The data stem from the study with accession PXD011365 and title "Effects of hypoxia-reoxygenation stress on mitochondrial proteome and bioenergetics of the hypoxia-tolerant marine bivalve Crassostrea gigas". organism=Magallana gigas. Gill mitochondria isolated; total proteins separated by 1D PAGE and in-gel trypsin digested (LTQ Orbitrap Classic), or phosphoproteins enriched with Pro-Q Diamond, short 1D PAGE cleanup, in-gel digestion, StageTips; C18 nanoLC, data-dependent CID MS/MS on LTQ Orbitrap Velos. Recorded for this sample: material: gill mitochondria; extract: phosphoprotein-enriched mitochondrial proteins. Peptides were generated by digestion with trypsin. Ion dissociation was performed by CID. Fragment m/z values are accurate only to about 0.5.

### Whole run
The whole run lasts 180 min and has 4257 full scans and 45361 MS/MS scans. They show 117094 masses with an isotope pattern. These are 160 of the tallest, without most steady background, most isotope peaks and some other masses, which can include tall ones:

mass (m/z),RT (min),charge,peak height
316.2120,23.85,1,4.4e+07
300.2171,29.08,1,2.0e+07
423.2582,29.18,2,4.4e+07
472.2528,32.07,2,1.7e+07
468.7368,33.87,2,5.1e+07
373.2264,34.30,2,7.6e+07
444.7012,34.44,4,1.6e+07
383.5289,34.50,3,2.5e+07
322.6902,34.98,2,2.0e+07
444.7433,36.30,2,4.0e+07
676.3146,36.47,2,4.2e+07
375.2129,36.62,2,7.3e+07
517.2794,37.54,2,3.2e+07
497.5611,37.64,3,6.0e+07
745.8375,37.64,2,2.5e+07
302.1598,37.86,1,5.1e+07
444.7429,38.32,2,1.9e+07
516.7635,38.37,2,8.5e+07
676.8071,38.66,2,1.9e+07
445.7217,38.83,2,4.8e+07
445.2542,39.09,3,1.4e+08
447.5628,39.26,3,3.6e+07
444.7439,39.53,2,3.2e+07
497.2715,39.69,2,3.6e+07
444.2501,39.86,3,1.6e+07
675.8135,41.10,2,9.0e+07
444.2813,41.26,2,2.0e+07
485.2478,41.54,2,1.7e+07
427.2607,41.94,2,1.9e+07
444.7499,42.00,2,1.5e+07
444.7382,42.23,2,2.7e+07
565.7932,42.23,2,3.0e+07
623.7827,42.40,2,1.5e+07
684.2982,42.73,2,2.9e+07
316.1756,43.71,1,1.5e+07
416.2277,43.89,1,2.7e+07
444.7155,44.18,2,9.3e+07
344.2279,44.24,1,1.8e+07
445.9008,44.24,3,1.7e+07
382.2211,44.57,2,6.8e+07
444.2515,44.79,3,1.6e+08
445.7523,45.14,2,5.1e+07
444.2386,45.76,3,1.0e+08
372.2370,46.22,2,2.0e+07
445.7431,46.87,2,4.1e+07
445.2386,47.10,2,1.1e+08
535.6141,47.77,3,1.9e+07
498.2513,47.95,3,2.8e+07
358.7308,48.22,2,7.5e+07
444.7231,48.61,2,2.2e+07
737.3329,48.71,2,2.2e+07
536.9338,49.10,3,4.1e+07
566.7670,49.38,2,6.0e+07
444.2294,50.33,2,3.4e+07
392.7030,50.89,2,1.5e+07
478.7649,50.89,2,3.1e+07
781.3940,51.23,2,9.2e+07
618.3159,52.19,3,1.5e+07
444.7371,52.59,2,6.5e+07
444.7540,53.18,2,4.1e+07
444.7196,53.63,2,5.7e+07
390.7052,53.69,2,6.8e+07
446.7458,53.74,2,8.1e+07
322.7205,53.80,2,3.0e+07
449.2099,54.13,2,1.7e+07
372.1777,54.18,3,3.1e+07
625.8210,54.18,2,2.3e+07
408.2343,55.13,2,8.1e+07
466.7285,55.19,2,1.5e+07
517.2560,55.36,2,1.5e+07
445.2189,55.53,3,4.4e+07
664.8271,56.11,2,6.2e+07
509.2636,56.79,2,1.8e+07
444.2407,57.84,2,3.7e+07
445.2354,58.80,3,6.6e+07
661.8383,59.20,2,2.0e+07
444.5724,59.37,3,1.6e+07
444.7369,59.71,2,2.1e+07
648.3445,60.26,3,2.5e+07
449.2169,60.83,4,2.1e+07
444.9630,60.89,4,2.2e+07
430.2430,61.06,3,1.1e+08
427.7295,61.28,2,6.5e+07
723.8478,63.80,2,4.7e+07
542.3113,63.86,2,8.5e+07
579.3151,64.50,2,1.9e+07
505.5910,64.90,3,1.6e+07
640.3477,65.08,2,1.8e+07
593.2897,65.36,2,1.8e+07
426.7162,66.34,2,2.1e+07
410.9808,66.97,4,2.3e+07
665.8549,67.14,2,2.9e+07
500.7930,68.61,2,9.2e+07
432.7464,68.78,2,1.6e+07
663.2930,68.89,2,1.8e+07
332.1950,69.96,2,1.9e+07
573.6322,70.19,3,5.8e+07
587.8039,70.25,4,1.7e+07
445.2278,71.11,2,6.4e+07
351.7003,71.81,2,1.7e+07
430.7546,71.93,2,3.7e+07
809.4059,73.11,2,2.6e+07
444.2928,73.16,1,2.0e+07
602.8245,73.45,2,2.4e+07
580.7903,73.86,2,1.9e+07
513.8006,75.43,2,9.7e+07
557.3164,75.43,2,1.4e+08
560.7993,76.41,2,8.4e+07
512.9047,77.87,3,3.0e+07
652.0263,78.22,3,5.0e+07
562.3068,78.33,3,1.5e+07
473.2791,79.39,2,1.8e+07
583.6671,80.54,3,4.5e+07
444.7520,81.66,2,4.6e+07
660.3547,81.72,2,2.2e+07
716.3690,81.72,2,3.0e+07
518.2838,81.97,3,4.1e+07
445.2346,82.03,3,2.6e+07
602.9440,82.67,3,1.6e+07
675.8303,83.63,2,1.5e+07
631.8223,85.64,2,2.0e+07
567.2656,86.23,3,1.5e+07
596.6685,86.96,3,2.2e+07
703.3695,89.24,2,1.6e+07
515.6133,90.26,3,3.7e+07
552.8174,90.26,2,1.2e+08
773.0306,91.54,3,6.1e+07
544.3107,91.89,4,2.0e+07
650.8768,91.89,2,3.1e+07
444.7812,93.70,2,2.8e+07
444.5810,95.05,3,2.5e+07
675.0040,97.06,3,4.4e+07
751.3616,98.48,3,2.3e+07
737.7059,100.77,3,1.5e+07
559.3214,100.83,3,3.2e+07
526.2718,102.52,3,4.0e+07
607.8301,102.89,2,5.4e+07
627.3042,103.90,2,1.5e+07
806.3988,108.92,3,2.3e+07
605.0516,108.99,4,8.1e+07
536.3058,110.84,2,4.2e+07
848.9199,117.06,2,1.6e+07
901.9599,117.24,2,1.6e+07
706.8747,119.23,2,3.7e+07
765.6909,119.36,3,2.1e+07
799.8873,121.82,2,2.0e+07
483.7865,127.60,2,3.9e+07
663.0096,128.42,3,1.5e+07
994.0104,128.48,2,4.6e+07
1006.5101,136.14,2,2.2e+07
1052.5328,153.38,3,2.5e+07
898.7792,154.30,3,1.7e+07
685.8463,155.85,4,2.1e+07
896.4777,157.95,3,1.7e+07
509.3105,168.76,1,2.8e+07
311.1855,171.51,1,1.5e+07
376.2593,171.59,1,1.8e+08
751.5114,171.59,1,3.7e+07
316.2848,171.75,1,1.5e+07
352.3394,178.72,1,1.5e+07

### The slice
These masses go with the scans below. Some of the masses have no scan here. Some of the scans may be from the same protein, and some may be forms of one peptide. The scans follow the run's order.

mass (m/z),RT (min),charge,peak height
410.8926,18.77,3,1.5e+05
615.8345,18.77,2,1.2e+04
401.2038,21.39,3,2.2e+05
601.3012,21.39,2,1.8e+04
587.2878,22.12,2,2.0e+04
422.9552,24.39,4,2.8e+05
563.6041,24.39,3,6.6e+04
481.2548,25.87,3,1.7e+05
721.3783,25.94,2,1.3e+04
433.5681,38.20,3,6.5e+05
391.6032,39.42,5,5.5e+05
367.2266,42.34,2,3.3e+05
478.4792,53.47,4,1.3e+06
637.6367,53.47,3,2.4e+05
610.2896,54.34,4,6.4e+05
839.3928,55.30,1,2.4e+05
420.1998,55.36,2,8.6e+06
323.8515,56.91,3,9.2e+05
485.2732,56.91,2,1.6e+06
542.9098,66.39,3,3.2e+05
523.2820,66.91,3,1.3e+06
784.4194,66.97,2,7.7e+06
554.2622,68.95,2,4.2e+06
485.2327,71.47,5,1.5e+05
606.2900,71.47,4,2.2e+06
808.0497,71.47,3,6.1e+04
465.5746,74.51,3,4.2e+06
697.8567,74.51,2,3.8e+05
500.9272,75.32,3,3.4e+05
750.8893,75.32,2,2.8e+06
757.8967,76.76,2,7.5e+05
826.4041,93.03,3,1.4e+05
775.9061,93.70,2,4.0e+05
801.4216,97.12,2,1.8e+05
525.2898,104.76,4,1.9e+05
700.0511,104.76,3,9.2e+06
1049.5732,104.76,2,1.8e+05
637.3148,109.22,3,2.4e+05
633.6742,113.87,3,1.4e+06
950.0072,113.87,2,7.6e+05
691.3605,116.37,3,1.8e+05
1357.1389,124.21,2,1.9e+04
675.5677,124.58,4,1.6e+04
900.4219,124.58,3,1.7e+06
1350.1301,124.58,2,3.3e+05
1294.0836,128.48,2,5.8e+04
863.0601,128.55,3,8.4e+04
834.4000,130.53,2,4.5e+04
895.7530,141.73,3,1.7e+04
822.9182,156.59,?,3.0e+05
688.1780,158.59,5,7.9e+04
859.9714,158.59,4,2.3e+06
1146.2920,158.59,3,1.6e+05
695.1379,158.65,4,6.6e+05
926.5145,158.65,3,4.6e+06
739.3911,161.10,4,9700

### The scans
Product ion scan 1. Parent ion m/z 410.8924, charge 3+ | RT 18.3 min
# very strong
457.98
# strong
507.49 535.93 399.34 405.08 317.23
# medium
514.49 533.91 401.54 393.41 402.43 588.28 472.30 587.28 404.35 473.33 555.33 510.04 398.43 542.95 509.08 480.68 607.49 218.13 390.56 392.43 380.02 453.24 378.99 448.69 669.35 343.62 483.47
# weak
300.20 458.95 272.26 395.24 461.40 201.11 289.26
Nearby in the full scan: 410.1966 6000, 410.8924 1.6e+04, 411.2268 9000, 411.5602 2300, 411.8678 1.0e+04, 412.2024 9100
Possible sequences:
  C(cam)GVVGSGRPITK | 0.99
Fragment assignments: y7++ 380.02, y9++ 457.98, y10++ 507.49, y11++ 535.93, b2 218.13, b3 317.23, b11++ 542.95, b11-H2O++ 533.91, a3 289.26, precursor-H2O+++ 405.08

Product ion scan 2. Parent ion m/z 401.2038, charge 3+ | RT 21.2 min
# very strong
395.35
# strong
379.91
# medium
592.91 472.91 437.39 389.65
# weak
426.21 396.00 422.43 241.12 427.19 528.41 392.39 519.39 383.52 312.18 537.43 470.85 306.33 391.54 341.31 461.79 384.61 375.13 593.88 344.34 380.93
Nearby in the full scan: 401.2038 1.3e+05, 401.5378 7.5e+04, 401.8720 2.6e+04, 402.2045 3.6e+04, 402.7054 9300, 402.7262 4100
Possible sequences:
  QEADFNRPPK | 0.99
Fragment assignments: y6++ 379.91, y7++ 437.39, y8++ 472.91, b2-NH3 241.12, b4-H2O 426.21, b7-H2O++ 422.43, precursor-H2O+++ 395.35

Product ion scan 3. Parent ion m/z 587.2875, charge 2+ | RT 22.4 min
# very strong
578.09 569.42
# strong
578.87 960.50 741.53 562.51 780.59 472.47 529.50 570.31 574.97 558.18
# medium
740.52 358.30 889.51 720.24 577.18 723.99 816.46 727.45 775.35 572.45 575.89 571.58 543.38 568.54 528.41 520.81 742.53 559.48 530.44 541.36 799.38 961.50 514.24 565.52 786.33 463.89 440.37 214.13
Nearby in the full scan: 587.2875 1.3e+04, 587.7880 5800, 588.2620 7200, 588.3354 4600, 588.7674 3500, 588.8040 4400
Possible sequences:
  NVANSC(cam)GINPK | 0.99
Fragment assignments: y3 358.30, y5 528.41, y7 775.35, y8 889.51, y9 960.50, b2 214.13, b8 816.46, b8-NH3 799.38, precursor-H2O++ 578.09, y9 isotope 961.50

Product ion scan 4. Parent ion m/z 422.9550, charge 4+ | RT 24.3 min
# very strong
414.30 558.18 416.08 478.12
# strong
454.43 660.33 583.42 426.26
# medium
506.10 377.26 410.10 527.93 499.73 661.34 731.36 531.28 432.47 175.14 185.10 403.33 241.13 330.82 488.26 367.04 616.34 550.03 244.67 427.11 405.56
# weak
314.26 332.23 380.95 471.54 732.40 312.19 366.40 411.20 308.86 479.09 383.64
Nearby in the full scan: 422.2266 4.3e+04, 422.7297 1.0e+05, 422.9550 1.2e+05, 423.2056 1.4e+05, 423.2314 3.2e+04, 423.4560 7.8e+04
Possible sequences:
  QEADFNRPPKESDR | 0.99
Fragment assignments: y1 175.14, y3 377.26, y4 506.10, y6 731.36, y6++ 366.40, y9++ 550.03, y10+++ 416.08, y11+++ 454.43, y12+++ 478.12, y4-H2O 488.26, y5-H2O 616.34, b2-NH3 241.13, b3-NH3 312.19, b4-H2O 426.26, b10-H2O++ 583.42, y6 isotope 732.40

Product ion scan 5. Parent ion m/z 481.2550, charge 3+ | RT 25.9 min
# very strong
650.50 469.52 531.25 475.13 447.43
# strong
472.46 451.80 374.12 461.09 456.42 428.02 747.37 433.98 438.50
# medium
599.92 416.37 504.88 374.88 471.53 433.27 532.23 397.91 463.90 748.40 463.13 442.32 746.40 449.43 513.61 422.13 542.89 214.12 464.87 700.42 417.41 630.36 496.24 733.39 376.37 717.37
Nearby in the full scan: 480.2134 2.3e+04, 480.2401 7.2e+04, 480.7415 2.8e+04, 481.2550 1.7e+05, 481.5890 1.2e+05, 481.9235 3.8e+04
Possible sequences:
  AATNRPNSVDGALR | 0.99
Fragment assignments: y5 531.25, y6 630.36, y7 717.37, y11++ 599.92, y12++ 650.50, y12+++ 433.98, b9++ 456.42, y7-NH3 700.42, b5-H2O 496.24, b8-H2O++ 397.91, b9-H2O++ 447.43, b10-H2O++ 504.88, y4 or y8++ 416.37, precursor-H2O+++ 475.13, y5 isotope 532.23

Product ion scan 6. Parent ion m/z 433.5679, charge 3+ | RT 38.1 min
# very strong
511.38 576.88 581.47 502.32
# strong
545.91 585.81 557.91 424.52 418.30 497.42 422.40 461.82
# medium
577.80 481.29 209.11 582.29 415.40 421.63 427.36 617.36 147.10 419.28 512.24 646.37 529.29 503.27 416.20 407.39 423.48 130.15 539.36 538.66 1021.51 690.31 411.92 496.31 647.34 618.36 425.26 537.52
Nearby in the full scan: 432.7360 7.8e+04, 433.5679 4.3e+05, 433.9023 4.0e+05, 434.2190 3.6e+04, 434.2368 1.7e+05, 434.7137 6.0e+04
Possible sequences:
  HAELIRDSVMK | 0.99
Fragment assignments: y1 147.10, y8++ 481.29, y9++ 545.91, y10++ 581.47, b2 209.11, b7++ 418.30, b8++ 461.82, b9 1021.51, b9++ 511.38, b10++ 576.88, y1-NH3 130.15, b9-H2O++ 502.32

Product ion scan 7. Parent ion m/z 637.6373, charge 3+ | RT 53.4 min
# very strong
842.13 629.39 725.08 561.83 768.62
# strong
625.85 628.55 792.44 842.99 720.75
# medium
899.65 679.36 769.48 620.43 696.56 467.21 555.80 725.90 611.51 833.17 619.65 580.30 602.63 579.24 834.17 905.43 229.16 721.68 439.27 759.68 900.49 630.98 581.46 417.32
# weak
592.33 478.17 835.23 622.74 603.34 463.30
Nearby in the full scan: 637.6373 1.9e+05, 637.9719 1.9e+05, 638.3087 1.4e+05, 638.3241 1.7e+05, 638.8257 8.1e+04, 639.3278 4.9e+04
Possible sequences:
  LDFSGDDQTVHVAGGQHK | 0.99
Fragment assignments: y8++ 417.32, y9++ 467.21, y14++ 725.08, y15++ 768.62, y16++ 842.13, y16+++ 561.83, y17++ 899.65, b2 229.16, b4 463.30, y6-H2O 579.24, y6-NH3 580.30, y7-NH3 679.36, y13++ or y7 696.56, y16-H2O++ or y8 833.17

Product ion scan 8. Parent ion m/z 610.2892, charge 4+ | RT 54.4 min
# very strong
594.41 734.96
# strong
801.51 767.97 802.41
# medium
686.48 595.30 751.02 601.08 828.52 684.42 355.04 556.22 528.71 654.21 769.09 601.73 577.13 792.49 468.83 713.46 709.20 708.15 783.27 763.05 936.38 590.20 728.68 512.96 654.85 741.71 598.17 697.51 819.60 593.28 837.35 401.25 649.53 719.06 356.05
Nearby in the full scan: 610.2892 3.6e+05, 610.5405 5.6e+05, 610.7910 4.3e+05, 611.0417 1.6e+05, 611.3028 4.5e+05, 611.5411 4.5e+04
Possible sequences:
  HVLEDDKTETEVQMVQHM(ox)PR | 0.99
Fragment assignments: y4 556.22, y5 684.42, y6 783.27, y11++ 686.48, y12++ 751.02, y13++ 801.51, y16+++ 654.21, y18+++ 734.96, y19+++ 767.97, b5 594.41, b6 709.20, b6++ 355.04, b7 837.35, b11++ 649.53, b13++ 763.05, b14++ 828.52, y3-H2O 401.25, y12-H2O++ 741.71, y13-H2O++ 792.49, b5 isotope 595.30

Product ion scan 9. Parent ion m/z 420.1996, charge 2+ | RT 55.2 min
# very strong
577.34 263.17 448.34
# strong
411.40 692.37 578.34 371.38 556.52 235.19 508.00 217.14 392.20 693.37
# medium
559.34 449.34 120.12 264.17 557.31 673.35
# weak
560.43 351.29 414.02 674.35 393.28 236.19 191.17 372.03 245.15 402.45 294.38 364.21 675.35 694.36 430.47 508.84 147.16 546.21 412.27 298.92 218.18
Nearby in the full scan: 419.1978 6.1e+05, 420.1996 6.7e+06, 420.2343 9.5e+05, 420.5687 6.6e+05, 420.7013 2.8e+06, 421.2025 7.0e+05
Possible sequences:
  FDEPGFK | 0.99
Fragment assignments: y1 147.16, y2 294.38, y3 351.29, y4 448.34, y5 577.34, y6 692.37, b2 263.17, b3 392.20, b6 693.37, y5-H2O 559.34, b2-H2O 245.15, a2 235.19, a3 364.21, precursor-H2O++ 411.40, b3 isotope 393.28, y4 isotope 449.34, y5 isotope 578.34, b6 isotope 694.36

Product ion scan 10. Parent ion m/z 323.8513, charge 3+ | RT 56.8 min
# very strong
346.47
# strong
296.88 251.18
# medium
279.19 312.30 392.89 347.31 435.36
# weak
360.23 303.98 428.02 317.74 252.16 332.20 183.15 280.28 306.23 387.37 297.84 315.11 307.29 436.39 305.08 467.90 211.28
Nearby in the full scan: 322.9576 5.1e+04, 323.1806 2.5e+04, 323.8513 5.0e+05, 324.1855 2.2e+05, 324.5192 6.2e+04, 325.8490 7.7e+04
Possible sequences:
  DYVGFIKK | 0.95
Fragment assignments: y5++ 296.88, y6++ 346.47, y7++ 428.02, b2 279.19, b4 435.36, b3-H2O 360.23, a2 251.18, b4 isotope 436.39

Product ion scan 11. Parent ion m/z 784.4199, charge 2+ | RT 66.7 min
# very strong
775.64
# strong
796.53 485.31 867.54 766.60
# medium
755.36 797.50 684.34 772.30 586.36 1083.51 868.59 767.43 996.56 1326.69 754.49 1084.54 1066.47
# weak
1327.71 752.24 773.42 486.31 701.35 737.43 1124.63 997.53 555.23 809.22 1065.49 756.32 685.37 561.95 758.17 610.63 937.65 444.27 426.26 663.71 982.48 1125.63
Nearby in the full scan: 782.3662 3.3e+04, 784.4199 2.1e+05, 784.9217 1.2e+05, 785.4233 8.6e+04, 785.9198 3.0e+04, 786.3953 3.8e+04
Possible sequences:
  QLSDQEAPLTPGIAK | 0.99
Fragment assignments: y5 485.31, y6 586.36, y8 796.53, y9 867.54, y10 996.56, y11 1124.63, y13 1326.69, b4 444.27, b6 701.35, b7 772.30, b9 982.48, b10 1083.51, b4-H2O 426.26, b5-NH3 555.23, b6-NH3 684.34, b7-NH3 755.36, b10-H2O 1065.49, b10-NH3 1066.47, precursor-H2O++ 775.64, y5 isotope 486.31, b6-NH3 isotope 685.37, b7-NH3 isotope 756.32, b7 isotope 773.42, y8 isotope 797.50, y9 isotope 868.59, y10 isotope 997.53, b10 isotope 1084.54, y11 isotope 1125.63, y13 isotope 1327.71

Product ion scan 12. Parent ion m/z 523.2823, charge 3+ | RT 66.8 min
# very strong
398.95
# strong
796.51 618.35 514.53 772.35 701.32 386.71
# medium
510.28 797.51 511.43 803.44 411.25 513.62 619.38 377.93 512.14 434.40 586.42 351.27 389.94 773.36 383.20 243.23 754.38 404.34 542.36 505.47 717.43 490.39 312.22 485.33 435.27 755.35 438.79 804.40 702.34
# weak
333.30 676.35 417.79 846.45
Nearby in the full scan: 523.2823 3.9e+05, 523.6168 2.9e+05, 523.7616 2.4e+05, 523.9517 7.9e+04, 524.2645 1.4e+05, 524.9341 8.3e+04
Same neutral mass as scan 11, at another charge and at about the same time. Shared peaks include scan 11's b6, b7, y5, y6 and y8.
Possible sequences:
  QLSDQEAPLTPGIAK | 0.90
Fragment assignments: y5 485.33, y5++ 243.23, y6 586.42, y8 796.51, y8++ 398.95, y9++ 434.40, b6 701.32, b6++ 351.27, b7 772.35, b7++ 386.71, b10++ 542.36, b3-NH3 312.22, b7-H2O 754.38, b7-H2O++ 377.93, b7 isotope 773.36, y8 isotope 797.51

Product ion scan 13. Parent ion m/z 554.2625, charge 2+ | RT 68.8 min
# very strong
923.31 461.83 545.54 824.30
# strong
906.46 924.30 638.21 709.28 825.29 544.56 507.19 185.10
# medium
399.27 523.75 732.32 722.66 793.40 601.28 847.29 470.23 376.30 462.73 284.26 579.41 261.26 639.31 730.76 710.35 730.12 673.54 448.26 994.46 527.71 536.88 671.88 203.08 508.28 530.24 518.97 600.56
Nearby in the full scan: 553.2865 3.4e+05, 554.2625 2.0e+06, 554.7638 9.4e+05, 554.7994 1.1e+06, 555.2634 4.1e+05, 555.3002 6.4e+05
Possible sequences:
  LAVDAMMDNK | 0.99
Fragment assignments: y2 261.26, y3 376.30, y4 507.19, y5 638.21, y6 709.28, y7 824.30, y8 923.31, y9 994.46, b2 185.10, b3 284.26, b4 399.27, b5 470.23, b6 601.28, b7 732.32, b8 847.29, precursor-H2O++ 545.54, y4 isotope 508.28, y5 isotope 639.31, y6 isotope 710.35, y7 isotope 825.29, y8 isotope 924.30

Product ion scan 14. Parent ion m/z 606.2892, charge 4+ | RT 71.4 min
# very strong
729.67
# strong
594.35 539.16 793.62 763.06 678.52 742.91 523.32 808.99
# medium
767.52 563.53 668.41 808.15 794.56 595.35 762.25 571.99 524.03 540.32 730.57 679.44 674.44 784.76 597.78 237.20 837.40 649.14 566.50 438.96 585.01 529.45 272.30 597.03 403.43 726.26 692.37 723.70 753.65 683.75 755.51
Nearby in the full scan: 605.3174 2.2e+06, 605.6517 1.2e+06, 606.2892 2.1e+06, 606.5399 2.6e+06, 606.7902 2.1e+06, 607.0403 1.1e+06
Relative to scan 8, the neutral mass is about 16.00 Da lighter. The peaks in common include that scan's b5, b7 and b13++. Moved by the same mass, divided by the ion's charge: scan 8's y4 to 540.32, y5 to 668.41, y6 to 767.52, y11++ to 678.52, y12++ to 742.91.
Possible sequences:
  HVLEDDKTETEVQMVQHMPR | 0.90
Fragment assignments: y2 272.30, y4 540.32, y5 668.41, y6 767.52, y9++ 563.53, y11++ 678.52, y12++ 742.91, y13++ 793.62, y18+++ 729.67, b2 237.20, b5 594.35, b7 837.40, b10++ 585.01, b13++ 763.06, y4-NH3 523.32, b5 isotope 595.35

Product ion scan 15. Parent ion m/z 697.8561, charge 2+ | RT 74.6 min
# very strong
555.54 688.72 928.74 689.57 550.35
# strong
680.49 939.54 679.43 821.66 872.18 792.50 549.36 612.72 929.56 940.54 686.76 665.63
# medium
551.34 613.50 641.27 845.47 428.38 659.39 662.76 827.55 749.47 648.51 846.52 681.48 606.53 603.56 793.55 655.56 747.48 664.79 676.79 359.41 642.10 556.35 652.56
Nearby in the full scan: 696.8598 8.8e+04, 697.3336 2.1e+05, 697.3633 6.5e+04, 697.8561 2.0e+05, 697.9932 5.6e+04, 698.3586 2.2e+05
Possible sequences:
  LGDGLFLESC(cam)RK | 0.99
Fragment assignments: y4 550.35, y5 679.43, y6 792.50, y7 939.54, y9++ 555.54, b8 845.47, b8-H2O 827.55, a5 428.38, precursor-H2O++ 688.72, y4 isotope 551.34, y6 isotope 793.55, y7 isotope 940.54

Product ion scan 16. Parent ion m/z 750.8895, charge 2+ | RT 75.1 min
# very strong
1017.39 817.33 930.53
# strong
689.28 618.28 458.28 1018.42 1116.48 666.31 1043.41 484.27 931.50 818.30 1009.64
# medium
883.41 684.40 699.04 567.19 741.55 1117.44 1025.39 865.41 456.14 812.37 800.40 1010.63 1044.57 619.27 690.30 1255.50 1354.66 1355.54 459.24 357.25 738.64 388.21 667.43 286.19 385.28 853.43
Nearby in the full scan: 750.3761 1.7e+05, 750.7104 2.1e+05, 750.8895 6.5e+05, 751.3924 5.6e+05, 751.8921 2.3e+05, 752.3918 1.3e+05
Possible sequences:
  LGDVVSIQAC(cam)PDVK | 0.99
Fragment assignments: y4 458.28, y5 618.28, y6 689.28, y7 817.33, y8 930.53, y9 1017.39, y10 1116.48, b3 286.19, b4 385.28, b5 484.27, b7 684.40, b8 812.37, b9 883.41, b10 1043.41, b12 1255.50, b13 1354.66, y7-NH3 800.40, b7-H2O 666.31, b9-H2O 865.41, b10-H2O 1025.39, a4 357.25, a5 456.14, y4 isotope 459.24, y5 isotope 619.27, b7-H2O isotope 667.43, y6 isotope 690.30, y7 isotope 818.30, y8 isotope 931.50, y9 isotope 1018.42, b10 isotope 1044.57, y10 isotope 1117.44, b13 isotope 1355.54

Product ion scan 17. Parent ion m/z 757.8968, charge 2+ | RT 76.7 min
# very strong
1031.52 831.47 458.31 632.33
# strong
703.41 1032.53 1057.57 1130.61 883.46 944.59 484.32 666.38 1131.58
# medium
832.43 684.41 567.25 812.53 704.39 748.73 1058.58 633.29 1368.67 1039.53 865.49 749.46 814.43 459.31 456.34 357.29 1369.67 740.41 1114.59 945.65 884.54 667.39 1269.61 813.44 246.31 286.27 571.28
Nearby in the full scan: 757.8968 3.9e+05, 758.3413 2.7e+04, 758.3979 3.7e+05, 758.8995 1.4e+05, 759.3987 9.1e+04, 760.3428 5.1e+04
Relative to scan 16, this peptide measures about 14.01 Da heavier. Recurring here: that scan's b3, b5, b7, b8, b9 and y4. Shifted by that mass: that scan's b10 to 1057.57, b12 to 1269.61, b13 to 1368.67, y5 to 632.33, y6 to 703.41.
Possible sequences:
  LGDVVSIQAC(pam)PDVK | 0.90
Fragment assignments: y2 246.31, y4 458.31, y5 632.33, y6 703.41, y7 831.47, y8 944.59, y9 1031.52, y10 1130.61, b3 286.27, b5 484.32, b6 571.28, b7 684.41, b8 812.53, b9 883.46, b10 1057.57, b12 1269.61, b13 1368.67, y7-NH3 814.43, b7-H2O 666.38, b9-H2O 865.49, b10-H2O 1039.53, a4 357.29, a5 456.34, precursor-H2O++ 748.73, y4 isotope 459.31, y5 isotope 633.29, b7-H2O isotope 667.39, y6 isotope 704.39, y7 isotope 832.43, b9 isotope 884.54, y8 isotope 945.65, y9 isotope 1032.53, b10 isotope 1058.58, y10 isotope 1131.58, b13 isotope 1369.67

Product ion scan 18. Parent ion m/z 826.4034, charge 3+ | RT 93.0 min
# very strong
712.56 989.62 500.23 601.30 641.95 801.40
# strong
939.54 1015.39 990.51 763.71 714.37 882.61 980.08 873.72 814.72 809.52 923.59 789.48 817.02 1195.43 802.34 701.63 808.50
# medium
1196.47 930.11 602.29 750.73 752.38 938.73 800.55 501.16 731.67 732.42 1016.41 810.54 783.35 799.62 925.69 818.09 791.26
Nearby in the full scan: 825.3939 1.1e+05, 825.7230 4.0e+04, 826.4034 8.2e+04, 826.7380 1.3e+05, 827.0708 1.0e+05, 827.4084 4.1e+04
Possible sequences:
  KPQDVYGYDEPGIDVSLTPNNR | 0.90
Fragment assignments: y4 500.23, y5 601.30, y6 714.37, y7 801.40, y9 1015.39, y12++ 641.95, y14++ 763.71, b10 1195.43, b14++ 789.48, b16++ 882.61, b18++ 989.62, y7-H2O 783.35, b17-H2O++ 930.11, y16++ or b16-H2O++ 873.72, y4 isotope 501.16, y5 isotope 602.29, y7 isotope 802.34, y9 isotope 1016.41, b10 isotope 1196.47

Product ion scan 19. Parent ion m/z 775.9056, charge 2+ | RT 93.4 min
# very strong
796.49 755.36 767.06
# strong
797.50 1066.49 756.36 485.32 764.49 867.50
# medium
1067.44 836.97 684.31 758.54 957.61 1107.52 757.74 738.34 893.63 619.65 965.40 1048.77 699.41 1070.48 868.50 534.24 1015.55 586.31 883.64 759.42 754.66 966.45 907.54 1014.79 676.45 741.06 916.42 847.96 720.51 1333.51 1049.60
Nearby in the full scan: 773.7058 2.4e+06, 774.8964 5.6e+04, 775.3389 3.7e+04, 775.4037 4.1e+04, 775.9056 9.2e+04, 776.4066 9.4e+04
Relative to scan 12, this peptide measures about 17.03 Da lighter. Shared peaks include scan 12's y5, y6 and y8. Moved by the same mass: scan 12's b6 to 684.31, b7 to 755.36.
Possible sequences:
  (pyro)-QLSDQEAPLTPGIAK | 0.99
Fragment assignments: y5 485.32, y6 586.31, y7 699.41, y8 796.49, y9 867.50, y14++ 720.51, b6 684.31, b7 755.36, b9 965.40, b10 1066.49, b13 1333.51, b7-NH3 738.34, precursor-H2O++ 767.06, b7 isotope 756.36, y8 isotope 797.50, y9 isotope 868.50, b9 isotope 966.45, b10 isotope 1067.44

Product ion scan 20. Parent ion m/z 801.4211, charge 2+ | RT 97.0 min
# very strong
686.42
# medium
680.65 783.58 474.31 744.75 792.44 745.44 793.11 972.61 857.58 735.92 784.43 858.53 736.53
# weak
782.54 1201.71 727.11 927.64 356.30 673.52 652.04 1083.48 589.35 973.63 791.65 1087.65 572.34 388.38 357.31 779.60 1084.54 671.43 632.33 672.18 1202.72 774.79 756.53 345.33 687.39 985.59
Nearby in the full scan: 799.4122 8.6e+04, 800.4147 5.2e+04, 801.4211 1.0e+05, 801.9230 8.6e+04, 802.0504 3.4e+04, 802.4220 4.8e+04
Possible sequences:
  (ac)-AEGTNDDLATAILKK | 0.99
Fragment assignments: y3 388.38, y5 572.34, y6 673.52, y8 857.58, y9 972.61, y10 1087.65, y11 1201.71, y12++ 652.04, y13++ 680.65, b11-H2O 1083.48, y14++ or y7 744.75, precursor-H2O++ 792.44, y9 isotope 973.63, y11 isotope 1202.72

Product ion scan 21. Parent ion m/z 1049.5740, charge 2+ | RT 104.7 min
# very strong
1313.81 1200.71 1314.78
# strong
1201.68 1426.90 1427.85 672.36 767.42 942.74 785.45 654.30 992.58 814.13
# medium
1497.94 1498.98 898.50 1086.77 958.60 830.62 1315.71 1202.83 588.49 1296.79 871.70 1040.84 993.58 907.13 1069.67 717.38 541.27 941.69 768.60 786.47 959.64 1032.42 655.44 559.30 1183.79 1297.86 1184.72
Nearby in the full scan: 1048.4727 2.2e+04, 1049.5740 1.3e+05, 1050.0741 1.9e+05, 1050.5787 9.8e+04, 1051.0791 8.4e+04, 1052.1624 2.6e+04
Possible sequences:
  ITAADEAIINQQLEELKAK | 0.99
Fragment assignments: y5 588.49, y6 717.38, y7 830.62, y8 958.60, y9 1086.77, y10 1200.71, y11 1313.81, y12 1426.90, y13 1497.94, y14++ 814.13, y15++ 871.70, y16++ 907.13, y17++ 942.74, b7 672.36, b8 785.45, b9 898.50, y9-NH3 1069.67, y11-NH3 1296.79, b7-H2O 654.30, b8-H2O 767.42, precursor-H2O++ 1040.84, b7-H2O isotope 655.44, b8-H2O isotope 768.60, b8 isotope 786.47, y8 isotope 959.64, y10 isotope 1201.68, y11-NH3 isotope 1297.86, y11 isotope 1314.78, y12 isotope 1427.85, y13 isotope 1498.98

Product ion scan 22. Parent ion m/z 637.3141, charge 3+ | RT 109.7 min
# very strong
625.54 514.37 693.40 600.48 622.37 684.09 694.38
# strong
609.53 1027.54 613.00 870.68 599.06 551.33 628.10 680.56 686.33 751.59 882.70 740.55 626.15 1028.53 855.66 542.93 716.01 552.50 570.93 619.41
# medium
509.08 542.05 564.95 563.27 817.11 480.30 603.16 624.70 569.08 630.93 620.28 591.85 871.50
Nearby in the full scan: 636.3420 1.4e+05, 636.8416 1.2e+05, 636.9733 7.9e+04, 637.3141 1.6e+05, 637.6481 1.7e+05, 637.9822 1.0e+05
Possible sequences:
  NKEWQPYASLAAAAMMK | 0.99
Fragment assignments: y4 480.30, y5 551.33, y6 622.37, y7 693.40, y12++ 613.00, b5 686.33, b10++ 609.53, b12++ 680.56, b13++ 716.01, b14++ 751.59, b15++ 817.11, b16++ 882.70, b10-H2O++ 600.48

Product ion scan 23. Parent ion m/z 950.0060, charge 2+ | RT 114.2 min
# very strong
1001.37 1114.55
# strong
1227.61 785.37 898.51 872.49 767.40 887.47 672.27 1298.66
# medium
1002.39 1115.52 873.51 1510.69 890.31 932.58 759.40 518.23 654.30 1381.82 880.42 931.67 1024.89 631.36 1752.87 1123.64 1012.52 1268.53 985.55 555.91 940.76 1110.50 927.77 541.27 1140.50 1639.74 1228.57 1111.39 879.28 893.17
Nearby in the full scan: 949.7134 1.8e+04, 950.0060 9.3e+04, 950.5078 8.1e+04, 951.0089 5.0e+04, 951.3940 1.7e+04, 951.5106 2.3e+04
Compared with scan 21, this peptide measures about 199.14 Da lighter. Shared peaks include that scan's b7, b8 and b9. Moved by the same mass: that scan's y6 to 518.23 (y4 here), y7 to 631.36 (y5 here), y8 to 759.40 (y6 here), y9 to 887.47 (y7 here), y10 to 1001.37 (y8 here).
Possible sequences:
  ITAADEAIINQQLEELK | 0.99
Fragment assignments: y4 518.23, y5 631.36, y6 759.40, y7 887.47, y8 1001.37, y9 1114.55, y10 1227.61, y11 1298.66, b7 672.27, b8 785.37, b9 898.51, b10 1012.52, b11 1140.50, b12 1268.53, b13 1381.82, b14 1510.69, b15 1639.74, b16 1752.87, b7-H2O 654.30, b8-H2O 767.40, b9-H2O 880.42, y8 isotope 1002.39, y9 isotope 1115.52, y10 isotope 1228.57

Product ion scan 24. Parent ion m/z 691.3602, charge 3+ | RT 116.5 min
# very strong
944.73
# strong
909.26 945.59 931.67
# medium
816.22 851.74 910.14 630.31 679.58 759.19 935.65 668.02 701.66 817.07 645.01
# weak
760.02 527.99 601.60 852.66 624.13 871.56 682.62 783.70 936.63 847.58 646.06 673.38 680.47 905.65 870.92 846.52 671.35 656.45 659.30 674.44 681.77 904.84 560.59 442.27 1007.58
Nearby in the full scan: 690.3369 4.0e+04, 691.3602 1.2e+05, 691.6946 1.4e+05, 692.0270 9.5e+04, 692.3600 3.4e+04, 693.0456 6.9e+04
Possible sequences:
  ALADANDLSFPLEPLSKDR | 0.99
Fragment assignments: y9++ 527.99, y11++ 645.01, y12++ 701.66, y13++ 759.19, y14++ 816.22, y15++ 851.74, y16++ 909.26, y17++ 944.73, y17+++ 630.31, b5 442.27, b7 671.35, b9 871.56, b13++ 679.58

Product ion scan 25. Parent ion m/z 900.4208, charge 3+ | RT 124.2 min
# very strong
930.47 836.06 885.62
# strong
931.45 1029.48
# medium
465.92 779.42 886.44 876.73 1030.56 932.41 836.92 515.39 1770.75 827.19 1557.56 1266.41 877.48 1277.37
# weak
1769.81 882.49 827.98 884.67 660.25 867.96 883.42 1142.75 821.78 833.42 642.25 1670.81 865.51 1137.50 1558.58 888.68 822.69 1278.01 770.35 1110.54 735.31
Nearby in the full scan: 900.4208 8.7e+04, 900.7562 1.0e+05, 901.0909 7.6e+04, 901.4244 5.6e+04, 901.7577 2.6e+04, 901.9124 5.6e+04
Possible sequences:
  ENTEGEYSNLEYQIVPGC(cam)IENLK | 0.90
Fragment assignments: y7 833.42, y8 930.47, y8++ 465.92, y9 1029.48, y9++ 515.39, b6 660.25, b10 1137.50, b11 1266.41, b13 1557.56, b13++ 779.42, b14 1670.81, b14++ 836.06, b15 1769.81, b15++ 885.62, b6-H2O 642.25, b13-H2O++ 770.35, b15-H2O++ or b15-NH3++ 876.73, y8 isotope 931.45, y9 isotope 1030.56, b13 isotope 1558.58, b15 isotope 1770.75

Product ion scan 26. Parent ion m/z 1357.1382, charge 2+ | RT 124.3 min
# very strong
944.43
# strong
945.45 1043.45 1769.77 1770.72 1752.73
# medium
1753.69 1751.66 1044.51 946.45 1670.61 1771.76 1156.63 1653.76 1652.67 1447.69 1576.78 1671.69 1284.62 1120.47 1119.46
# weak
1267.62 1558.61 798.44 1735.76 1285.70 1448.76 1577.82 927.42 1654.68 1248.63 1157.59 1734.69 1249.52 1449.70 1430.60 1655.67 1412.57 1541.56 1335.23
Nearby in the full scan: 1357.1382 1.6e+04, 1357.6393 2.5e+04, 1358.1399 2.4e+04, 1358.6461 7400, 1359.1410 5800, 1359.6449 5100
Possible sequences:
  ENTEGEYSNLEYQIVPGC(pam)IENLK | 0.35
Fragment assignments: y8 944.43, y9 1043.45, y10 1156.63, y11 1284.62, y12 1447.69, y13 1576.78, b14 1670.61, b15 1769.77, y8-NH3 927.42, y11-NH3 1267.62, y12-NH3 1430.60, b10-H2O 1119.46, b12-NH3 1412.57, b14-H2O 1652.67, b14-NH3 1653.76, b15-H2O 1751.66, b15-NH3 1752.73, y8 isotope 945.45, y9 isotope 1044.51, y10 isotope 1157.59, y11 isotope 1285.70, y12 isotope 1448.76, y13 isotope 1577.82, b14-NH3 isotope 1654.68, b14 isotope 1671.69, b15-NH3 isotope 1753.69, b15 isotope 1770.72

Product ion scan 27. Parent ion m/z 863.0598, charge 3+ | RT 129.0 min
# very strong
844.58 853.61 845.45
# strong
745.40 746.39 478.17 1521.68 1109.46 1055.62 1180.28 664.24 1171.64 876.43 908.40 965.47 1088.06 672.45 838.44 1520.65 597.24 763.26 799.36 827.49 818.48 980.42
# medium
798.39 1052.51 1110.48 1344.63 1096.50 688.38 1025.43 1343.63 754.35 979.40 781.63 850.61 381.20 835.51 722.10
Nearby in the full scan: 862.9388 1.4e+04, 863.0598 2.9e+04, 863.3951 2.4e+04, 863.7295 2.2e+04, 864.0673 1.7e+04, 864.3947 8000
Possible sequences:
  NIANPTGMLLASC(cam)DM(ox)LDYIGC(cam)NK | 0.90
Fragment assignments: y4 478.17, y6 754.35, y14++ 838.44, y19++ 1088.06, y21++ 1180.28, b8 799.36, b10 1025.43, b11 1096.50, b13 1343.63, b13++ 672.45, b19++ 1055.62, y8-NH3 965.47, y21-H2O++ 1171.64, b17-H2O++ 908.40, y17-NH3++ or y17-H2O++ 980.42

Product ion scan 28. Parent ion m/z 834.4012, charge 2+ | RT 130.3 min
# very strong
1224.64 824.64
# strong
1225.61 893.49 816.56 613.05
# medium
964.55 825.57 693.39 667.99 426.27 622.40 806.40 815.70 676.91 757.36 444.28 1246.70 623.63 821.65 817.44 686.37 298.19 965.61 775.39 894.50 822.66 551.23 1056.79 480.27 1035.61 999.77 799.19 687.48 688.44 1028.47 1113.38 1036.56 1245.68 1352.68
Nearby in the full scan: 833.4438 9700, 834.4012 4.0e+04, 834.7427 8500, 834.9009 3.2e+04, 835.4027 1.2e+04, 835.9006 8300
Relative to scan 22, this peptide measures about 242.13 Da lighter. Shared peaks include scan 22's y4, y5, y6, y7 and y12++. Shifted by that mass: that scan's b5 to 444.28 (b3 here).
Possible sequences:
  EWQPYASLAAAAMMK | 0.99
Fragment assignments: y4 480.27, y5 551.23, y6 622.40, y7 693.39, y8 806.40, y9 893.49, y10 964.55, y12 1224.64, y12++ 613.05, y13 1352.68, y13++ 676.91, b3 444.28, b6 775.39, y13-H2O++ 667.99, b2-H2O 298.19, b3-H2O 426.27, b5-H2O 686.37, b6-H2O 757.36, b9-H2O 1028.47, y9 isotope 894.50, y10 isotope 965.61, y12 isotope 1225.61

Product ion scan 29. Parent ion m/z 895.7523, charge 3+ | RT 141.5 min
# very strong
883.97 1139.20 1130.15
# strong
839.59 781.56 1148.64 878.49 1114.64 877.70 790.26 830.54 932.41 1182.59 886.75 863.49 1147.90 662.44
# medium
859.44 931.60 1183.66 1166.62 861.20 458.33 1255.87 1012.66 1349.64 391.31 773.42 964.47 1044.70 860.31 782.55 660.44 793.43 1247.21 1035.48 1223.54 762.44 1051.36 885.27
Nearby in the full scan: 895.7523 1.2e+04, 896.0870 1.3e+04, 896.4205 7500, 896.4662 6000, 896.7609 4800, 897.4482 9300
Possible sequences:
  YAGVPVDFEELEIN(deam)GSTTDEETLR | 0.85
Fragment assignments: y6 762.44, y7 863.49, y8 964.47, y9 1051.36, y11 1223.54, y14++ 790.26, y20++ 1147.90, b4 391.31, b12 1349.64, b16++ 861.20, b23++ 1255.87, y20-H2O++ 1139.20, b23-H2O++ 1247.21

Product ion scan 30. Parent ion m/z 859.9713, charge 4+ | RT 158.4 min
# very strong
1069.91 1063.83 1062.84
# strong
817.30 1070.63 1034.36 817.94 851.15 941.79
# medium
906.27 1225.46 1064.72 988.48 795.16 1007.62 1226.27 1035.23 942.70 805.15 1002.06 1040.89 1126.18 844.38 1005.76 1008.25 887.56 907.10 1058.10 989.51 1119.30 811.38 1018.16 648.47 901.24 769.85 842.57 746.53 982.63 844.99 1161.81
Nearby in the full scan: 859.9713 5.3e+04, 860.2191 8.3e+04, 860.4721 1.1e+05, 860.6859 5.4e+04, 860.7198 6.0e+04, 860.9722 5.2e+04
Possible sequences:
  VMSVDKVQTPDLGGQATTLEVIQAIIEDIKPK | 0.90
Fragment assignments: y7 842.57, y17++ 941.79, y18++ 1005.76, y19++ 1034.36, y20++ 1062.84, y21++ 1119.30, y21+++ 746.53, y23++ 1225.46, y23+++ 817.30, y24+++ 851.15, y28+++ 1007.62, y29+++ 1040.89, y30+++ 1069.91, b8 887.56, b9 988.48, y14++ or b16-H2O++ 805.15, b9 isotope 989.51

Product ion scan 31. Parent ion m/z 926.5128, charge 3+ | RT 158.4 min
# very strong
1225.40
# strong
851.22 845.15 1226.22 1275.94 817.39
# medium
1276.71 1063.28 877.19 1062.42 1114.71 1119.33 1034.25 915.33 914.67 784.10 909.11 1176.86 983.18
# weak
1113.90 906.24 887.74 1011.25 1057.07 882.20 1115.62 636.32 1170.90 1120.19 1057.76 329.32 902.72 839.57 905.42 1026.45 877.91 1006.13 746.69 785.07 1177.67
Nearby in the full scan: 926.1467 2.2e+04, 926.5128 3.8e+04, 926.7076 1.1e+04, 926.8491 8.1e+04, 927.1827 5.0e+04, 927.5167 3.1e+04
Compared with scan 30, this peptide measures about 659.34 Da lighter. Shared peaks include scan 30's y19++, y20++, y21++, y23++, y23+++ and y24+++. Moved by the same mass: scan 30's b9 to 329.32 (b3 here).
Possible sequences:
  VQTPDLGGQATTLEVIQAIIEDIKPK | 0.90
Fragment assignments: y9 1026.45, y16++ 906.24, y19++ 1034.25, y20++ 1062.42, y21++ 1119.33, y22++ 1176.86, y23++ 1225.40, y23+++ 817.39, y24++ 1275.94, y24+++ 851.22, b3 329.32, b6-H2O 636.32

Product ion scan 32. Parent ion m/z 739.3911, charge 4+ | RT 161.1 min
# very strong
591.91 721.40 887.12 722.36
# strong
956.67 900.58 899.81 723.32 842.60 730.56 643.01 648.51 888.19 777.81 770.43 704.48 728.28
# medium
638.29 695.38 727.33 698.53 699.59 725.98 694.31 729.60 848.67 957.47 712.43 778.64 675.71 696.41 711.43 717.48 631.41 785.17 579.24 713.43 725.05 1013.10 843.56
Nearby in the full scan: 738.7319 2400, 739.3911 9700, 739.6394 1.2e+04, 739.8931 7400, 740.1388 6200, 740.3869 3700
Possible sequences:
  VFDLLTVAAIIDEC(cam)VLC(cam)VHGGLSPDIK | 0.90
Fragment assignments: y7 729.60, y11++ 591.91, y12++ 648.51, y14++ 777.81, y15++ 842.60, y16++ 899.81, y17++ 956.67, y18++ 1013.10, b16++ 887.12, y7-H2O 711.43, y7-NH3 712.43, b7-H2O 770.43

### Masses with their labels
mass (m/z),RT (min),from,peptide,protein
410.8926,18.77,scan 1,C(cam)GVVGSGRPITK,Uncharacterized protein (K1S2Y0)
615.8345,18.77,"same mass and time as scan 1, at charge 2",C(cam)GVVGSGRPITK,Uncharacterized protein (K1S2Y0)
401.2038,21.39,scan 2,QEADFNRPPK,Uncharacterized protein (K1S2Y0)
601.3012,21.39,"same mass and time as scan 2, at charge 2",QEADFNRPPK,Uncharacterized protein (K1S2Y0)
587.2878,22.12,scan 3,NVANSC(cam)GINPK,Protein kinase C (A0A8W8HS95)
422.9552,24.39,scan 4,QEADFNRPPKESDR,Uncharacterized protein (K1S2Y0)
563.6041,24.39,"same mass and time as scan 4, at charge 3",QEADFNRPPKESDR,Uncharacterized protein (K1S2Y0)
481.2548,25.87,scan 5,AATNRPNSVDGALR,vesicle-fusing ATPase (K1PVA1)
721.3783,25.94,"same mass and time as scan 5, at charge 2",AATNRPNSVDGALR,vesicle-fusing ATPase (K1PVA1)
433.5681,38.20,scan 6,HAELIRDSVMK,Isopropylmalate dehydrogenase-like domain-containing protein (A0A8W8LME8)
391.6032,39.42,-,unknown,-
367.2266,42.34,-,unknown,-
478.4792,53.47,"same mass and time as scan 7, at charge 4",LDFSGDDQTVHVAGGQHK,Uncharacterized protein (K1S2Y0)
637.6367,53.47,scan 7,LDFSGDDQTVHVAGGQHK,Uncharacterized protein (K1S2Y0)
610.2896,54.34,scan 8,HVLEDDKTETEVQMVQHM(ox)PR,Uncharacterized protein (K1S2Y0)
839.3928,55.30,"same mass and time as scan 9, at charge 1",FDEPGFK,Isopropylmalate dehydrogenase-like domain-containing protein (A0A8W8LME8)
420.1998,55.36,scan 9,FDEPGFK,Isopropylmalate dehydrogenase-like domain-containing protein (A0A8W8LME8)
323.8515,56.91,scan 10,DYVGFIKK,Uncharacterized protein (K1S2Y0)
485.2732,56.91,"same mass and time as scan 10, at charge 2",DYVGFIKK,Uncharacterized protein (K1S2Y0)
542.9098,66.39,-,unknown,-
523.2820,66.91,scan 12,QLSDQEAPLTPGIAK,Uncharacterized protein (K1S2Y0)
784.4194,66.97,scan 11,QLSDQEAPLTPGIAK,Uncharacterized protein (K1S2Y0)
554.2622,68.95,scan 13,LAVDAMMDNK,Uncharacterized protein (K1S2Y0)
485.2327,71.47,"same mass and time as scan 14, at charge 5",HVLEDDKTETEVQMVQHMPR,Uncharacterized protein (K1S2Y0)
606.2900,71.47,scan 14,HVLEDDKTETEVQMVQHMPR,Uncharacterized protein (K1S2Y0)
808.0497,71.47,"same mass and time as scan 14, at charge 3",HVLEDDKTETEVQMVQHMPR,Uncharacterized protein (K1S2Y0)
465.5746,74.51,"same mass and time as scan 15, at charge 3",LGDGLFLESC(cam)RK,Isopropylmalate dehydrogenase-like domain-containing protein (A0A8W8LME8)
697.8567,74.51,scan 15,LGDGLFLESC(cam)RK,Isopropylmalate dehydrogenase-like domain-containing protein (A0A8W8LME8)
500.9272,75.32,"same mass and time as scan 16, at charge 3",LGDVVSIQAC(cam)PDVK,vesicle-fusing ATPase (K1PVA1)
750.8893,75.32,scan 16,LGDVVSIQAC(cam)PDVK,vesicle-fusing ATPase (K1PVA1)
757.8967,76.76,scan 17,LGDVVSIQAC(pam)PDVK,vesicle-fusing ATPase (K1PVA1)
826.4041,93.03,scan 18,KPQDVYGYDEPGIDVSLTPNNR,Cyclin-like domain-containing protein (A0A8W8KX17)
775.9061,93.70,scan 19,(pyro)-QLSDQEAPLTPGIAK,Uncharacterized protein (K1S2Y0)
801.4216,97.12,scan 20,(ac)-AEGTNDDLATAILKK,vesicle-fusing ATPase (K1PVA1)
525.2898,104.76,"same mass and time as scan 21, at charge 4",ITAADEAIINQQLEELKAK,Uncharacterized protein (K1S2Y0)
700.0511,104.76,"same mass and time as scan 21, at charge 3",ITAADEAIINQQLEELKAK,Uncharacterized protein (K1S2Y0)
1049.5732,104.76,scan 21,ITAADEAIINQQLEELKAK,Uncharacterized protein (K1S2Y0)
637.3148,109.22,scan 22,NKEWQPYASLAAAAMMK,Uncharacterized protein (K1S2Y0)
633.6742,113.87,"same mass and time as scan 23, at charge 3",ITAADEAIINQQLEELK,Uncharacterized protein (K1S2Y0)
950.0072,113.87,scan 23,ITAADEAIINQQLEELK,Uncharacterized protein (K1S2Y0)
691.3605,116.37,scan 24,ALADANDLSFPLEPLSKDR,Cyclin-like domain-containing protein (A0A8W8KX17)
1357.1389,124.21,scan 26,ENTEGEYSNLEYQIVPGC(pam)IENLK (only a guess),"Isopropylmalate dehydrogenase-like domain-containing protein (A0A8W8LME8), if the peptide is right"
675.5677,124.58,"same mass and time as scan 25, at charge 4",ENTEGEYSNLEYQIVPGC(cam)IENLK,Isopropylmalate dehydrogenase-like domain-containing protein (A0A8W8LME8)
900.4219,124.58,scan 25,ENTEGEYSNLEYQIVPGC(cam)IENLK,Isopropylmalate dehydrogenase-like domain-containing protein (A0A8W8LME8)
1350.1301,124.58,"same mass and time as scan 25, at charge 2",ENTEGEYSNLEYQIVPGC(cam)IENLK,Isopropylmalate dehydrogenase-like domain-containing protein (A0A8W8LME8)
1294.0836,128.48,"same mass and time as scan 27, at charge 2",NIANPTGMLLASC(cam)DM(ox)LDYIGC(cam)NK,Isopropylmalate dehydrogenase-like domain-containing protein (A0A8W8LME8)
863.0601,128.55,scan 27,NIANPTGMLLASC(cam)DM(ox)LDYIGC(cam)NK,Isopropylmalate dehydrogenase-like domain-containing protein (A0A8W8LME8)
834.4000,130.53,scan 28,EWQPYASLAAAAMMK,Uncharacterized protein (K1S2Y0)
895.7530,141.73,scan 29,YAGVPVDFEELEIN(deam)GSTTDEETLR,a variant or close relative of Isopropylmalate dehydrogenase-like domain-containing protein (A0A8W8LME8)
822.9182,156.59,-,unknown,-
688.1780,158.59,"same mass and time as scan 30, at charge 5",VMSVDKVQTPDLGGQATTLEVIQAIIEDIKPK,Isopropylmalate dehydrogenase-like domain-containing protein (A0A8W8LME8)
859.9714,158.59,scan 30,VMSVDKVQTPDLGGQATTLEVIQAIIEDIKPK,Isopropylmalate dehydrogenase-like domain-containing protein (A0A8W8LME8)
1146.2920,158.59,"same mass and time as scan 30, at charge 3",VMSVDKVQTPDLGGQATTLEVIQAIIEDIKPK,Isopropylmalate dehydrogenase-like domain-containing protein (A0A8W8LME8)
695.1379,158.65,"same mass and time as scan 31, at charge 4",VQTPDLGGQATTLEVIQAIIEDIKPK,Isopropylmalate dehydrogenase-like domain-containing protein (A0A8W8LME8)
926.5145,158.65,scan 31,VQTPDLGGQATTLEVIQAIIEDIKPK,Isopropylmalate dehydrogenase-like domain-containing protein (A0A8W8LME8)
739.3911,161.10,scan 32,VFDLLTVAAIIDEC(cam)VLC(cam)VHGGLSPDIK,Serine/threonine-protein phosphatase (A0A8W8KYM7)

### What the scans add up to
- Scans 1, 2, 4, 7, 8, 10, 11, 12, 13, 14, 19, 21, 22, 23 and 28: 12 peptides of Uncharacterized protein (CGI_10028468, K1S2Y0, Magallana gigas). These scans cover residues 70-87, 162-169, 191-205, 239-257, 271-290, 310-319, 477-490, 523-534 and 585-601 of its 617 residues.
- Scans 5, 16, 17 and 20: 3 peptides of vesicle-fusing ATPase (CGI_10015152, K1PVA1, Magallana gigas). These scans cover residues 2-16, 93-106 and 342-355 of its 799 residues.
- Scans 6, 9, 15, 25, 27, 29, 30 and 31: 8 peptides of Isopropylmalate dehydrogenase-like domain-containing protein (A0A8W8LME8, Magallana gigas) or of its close relatives. Scan 26 may belong here too.
- Scans 18 and 24: 2 peptides of Cyclin-like domain-containing protein (A0A8W8KX17, Magallana gigas). These scans cover residues 19-40 and 301-319 of its 362 residues.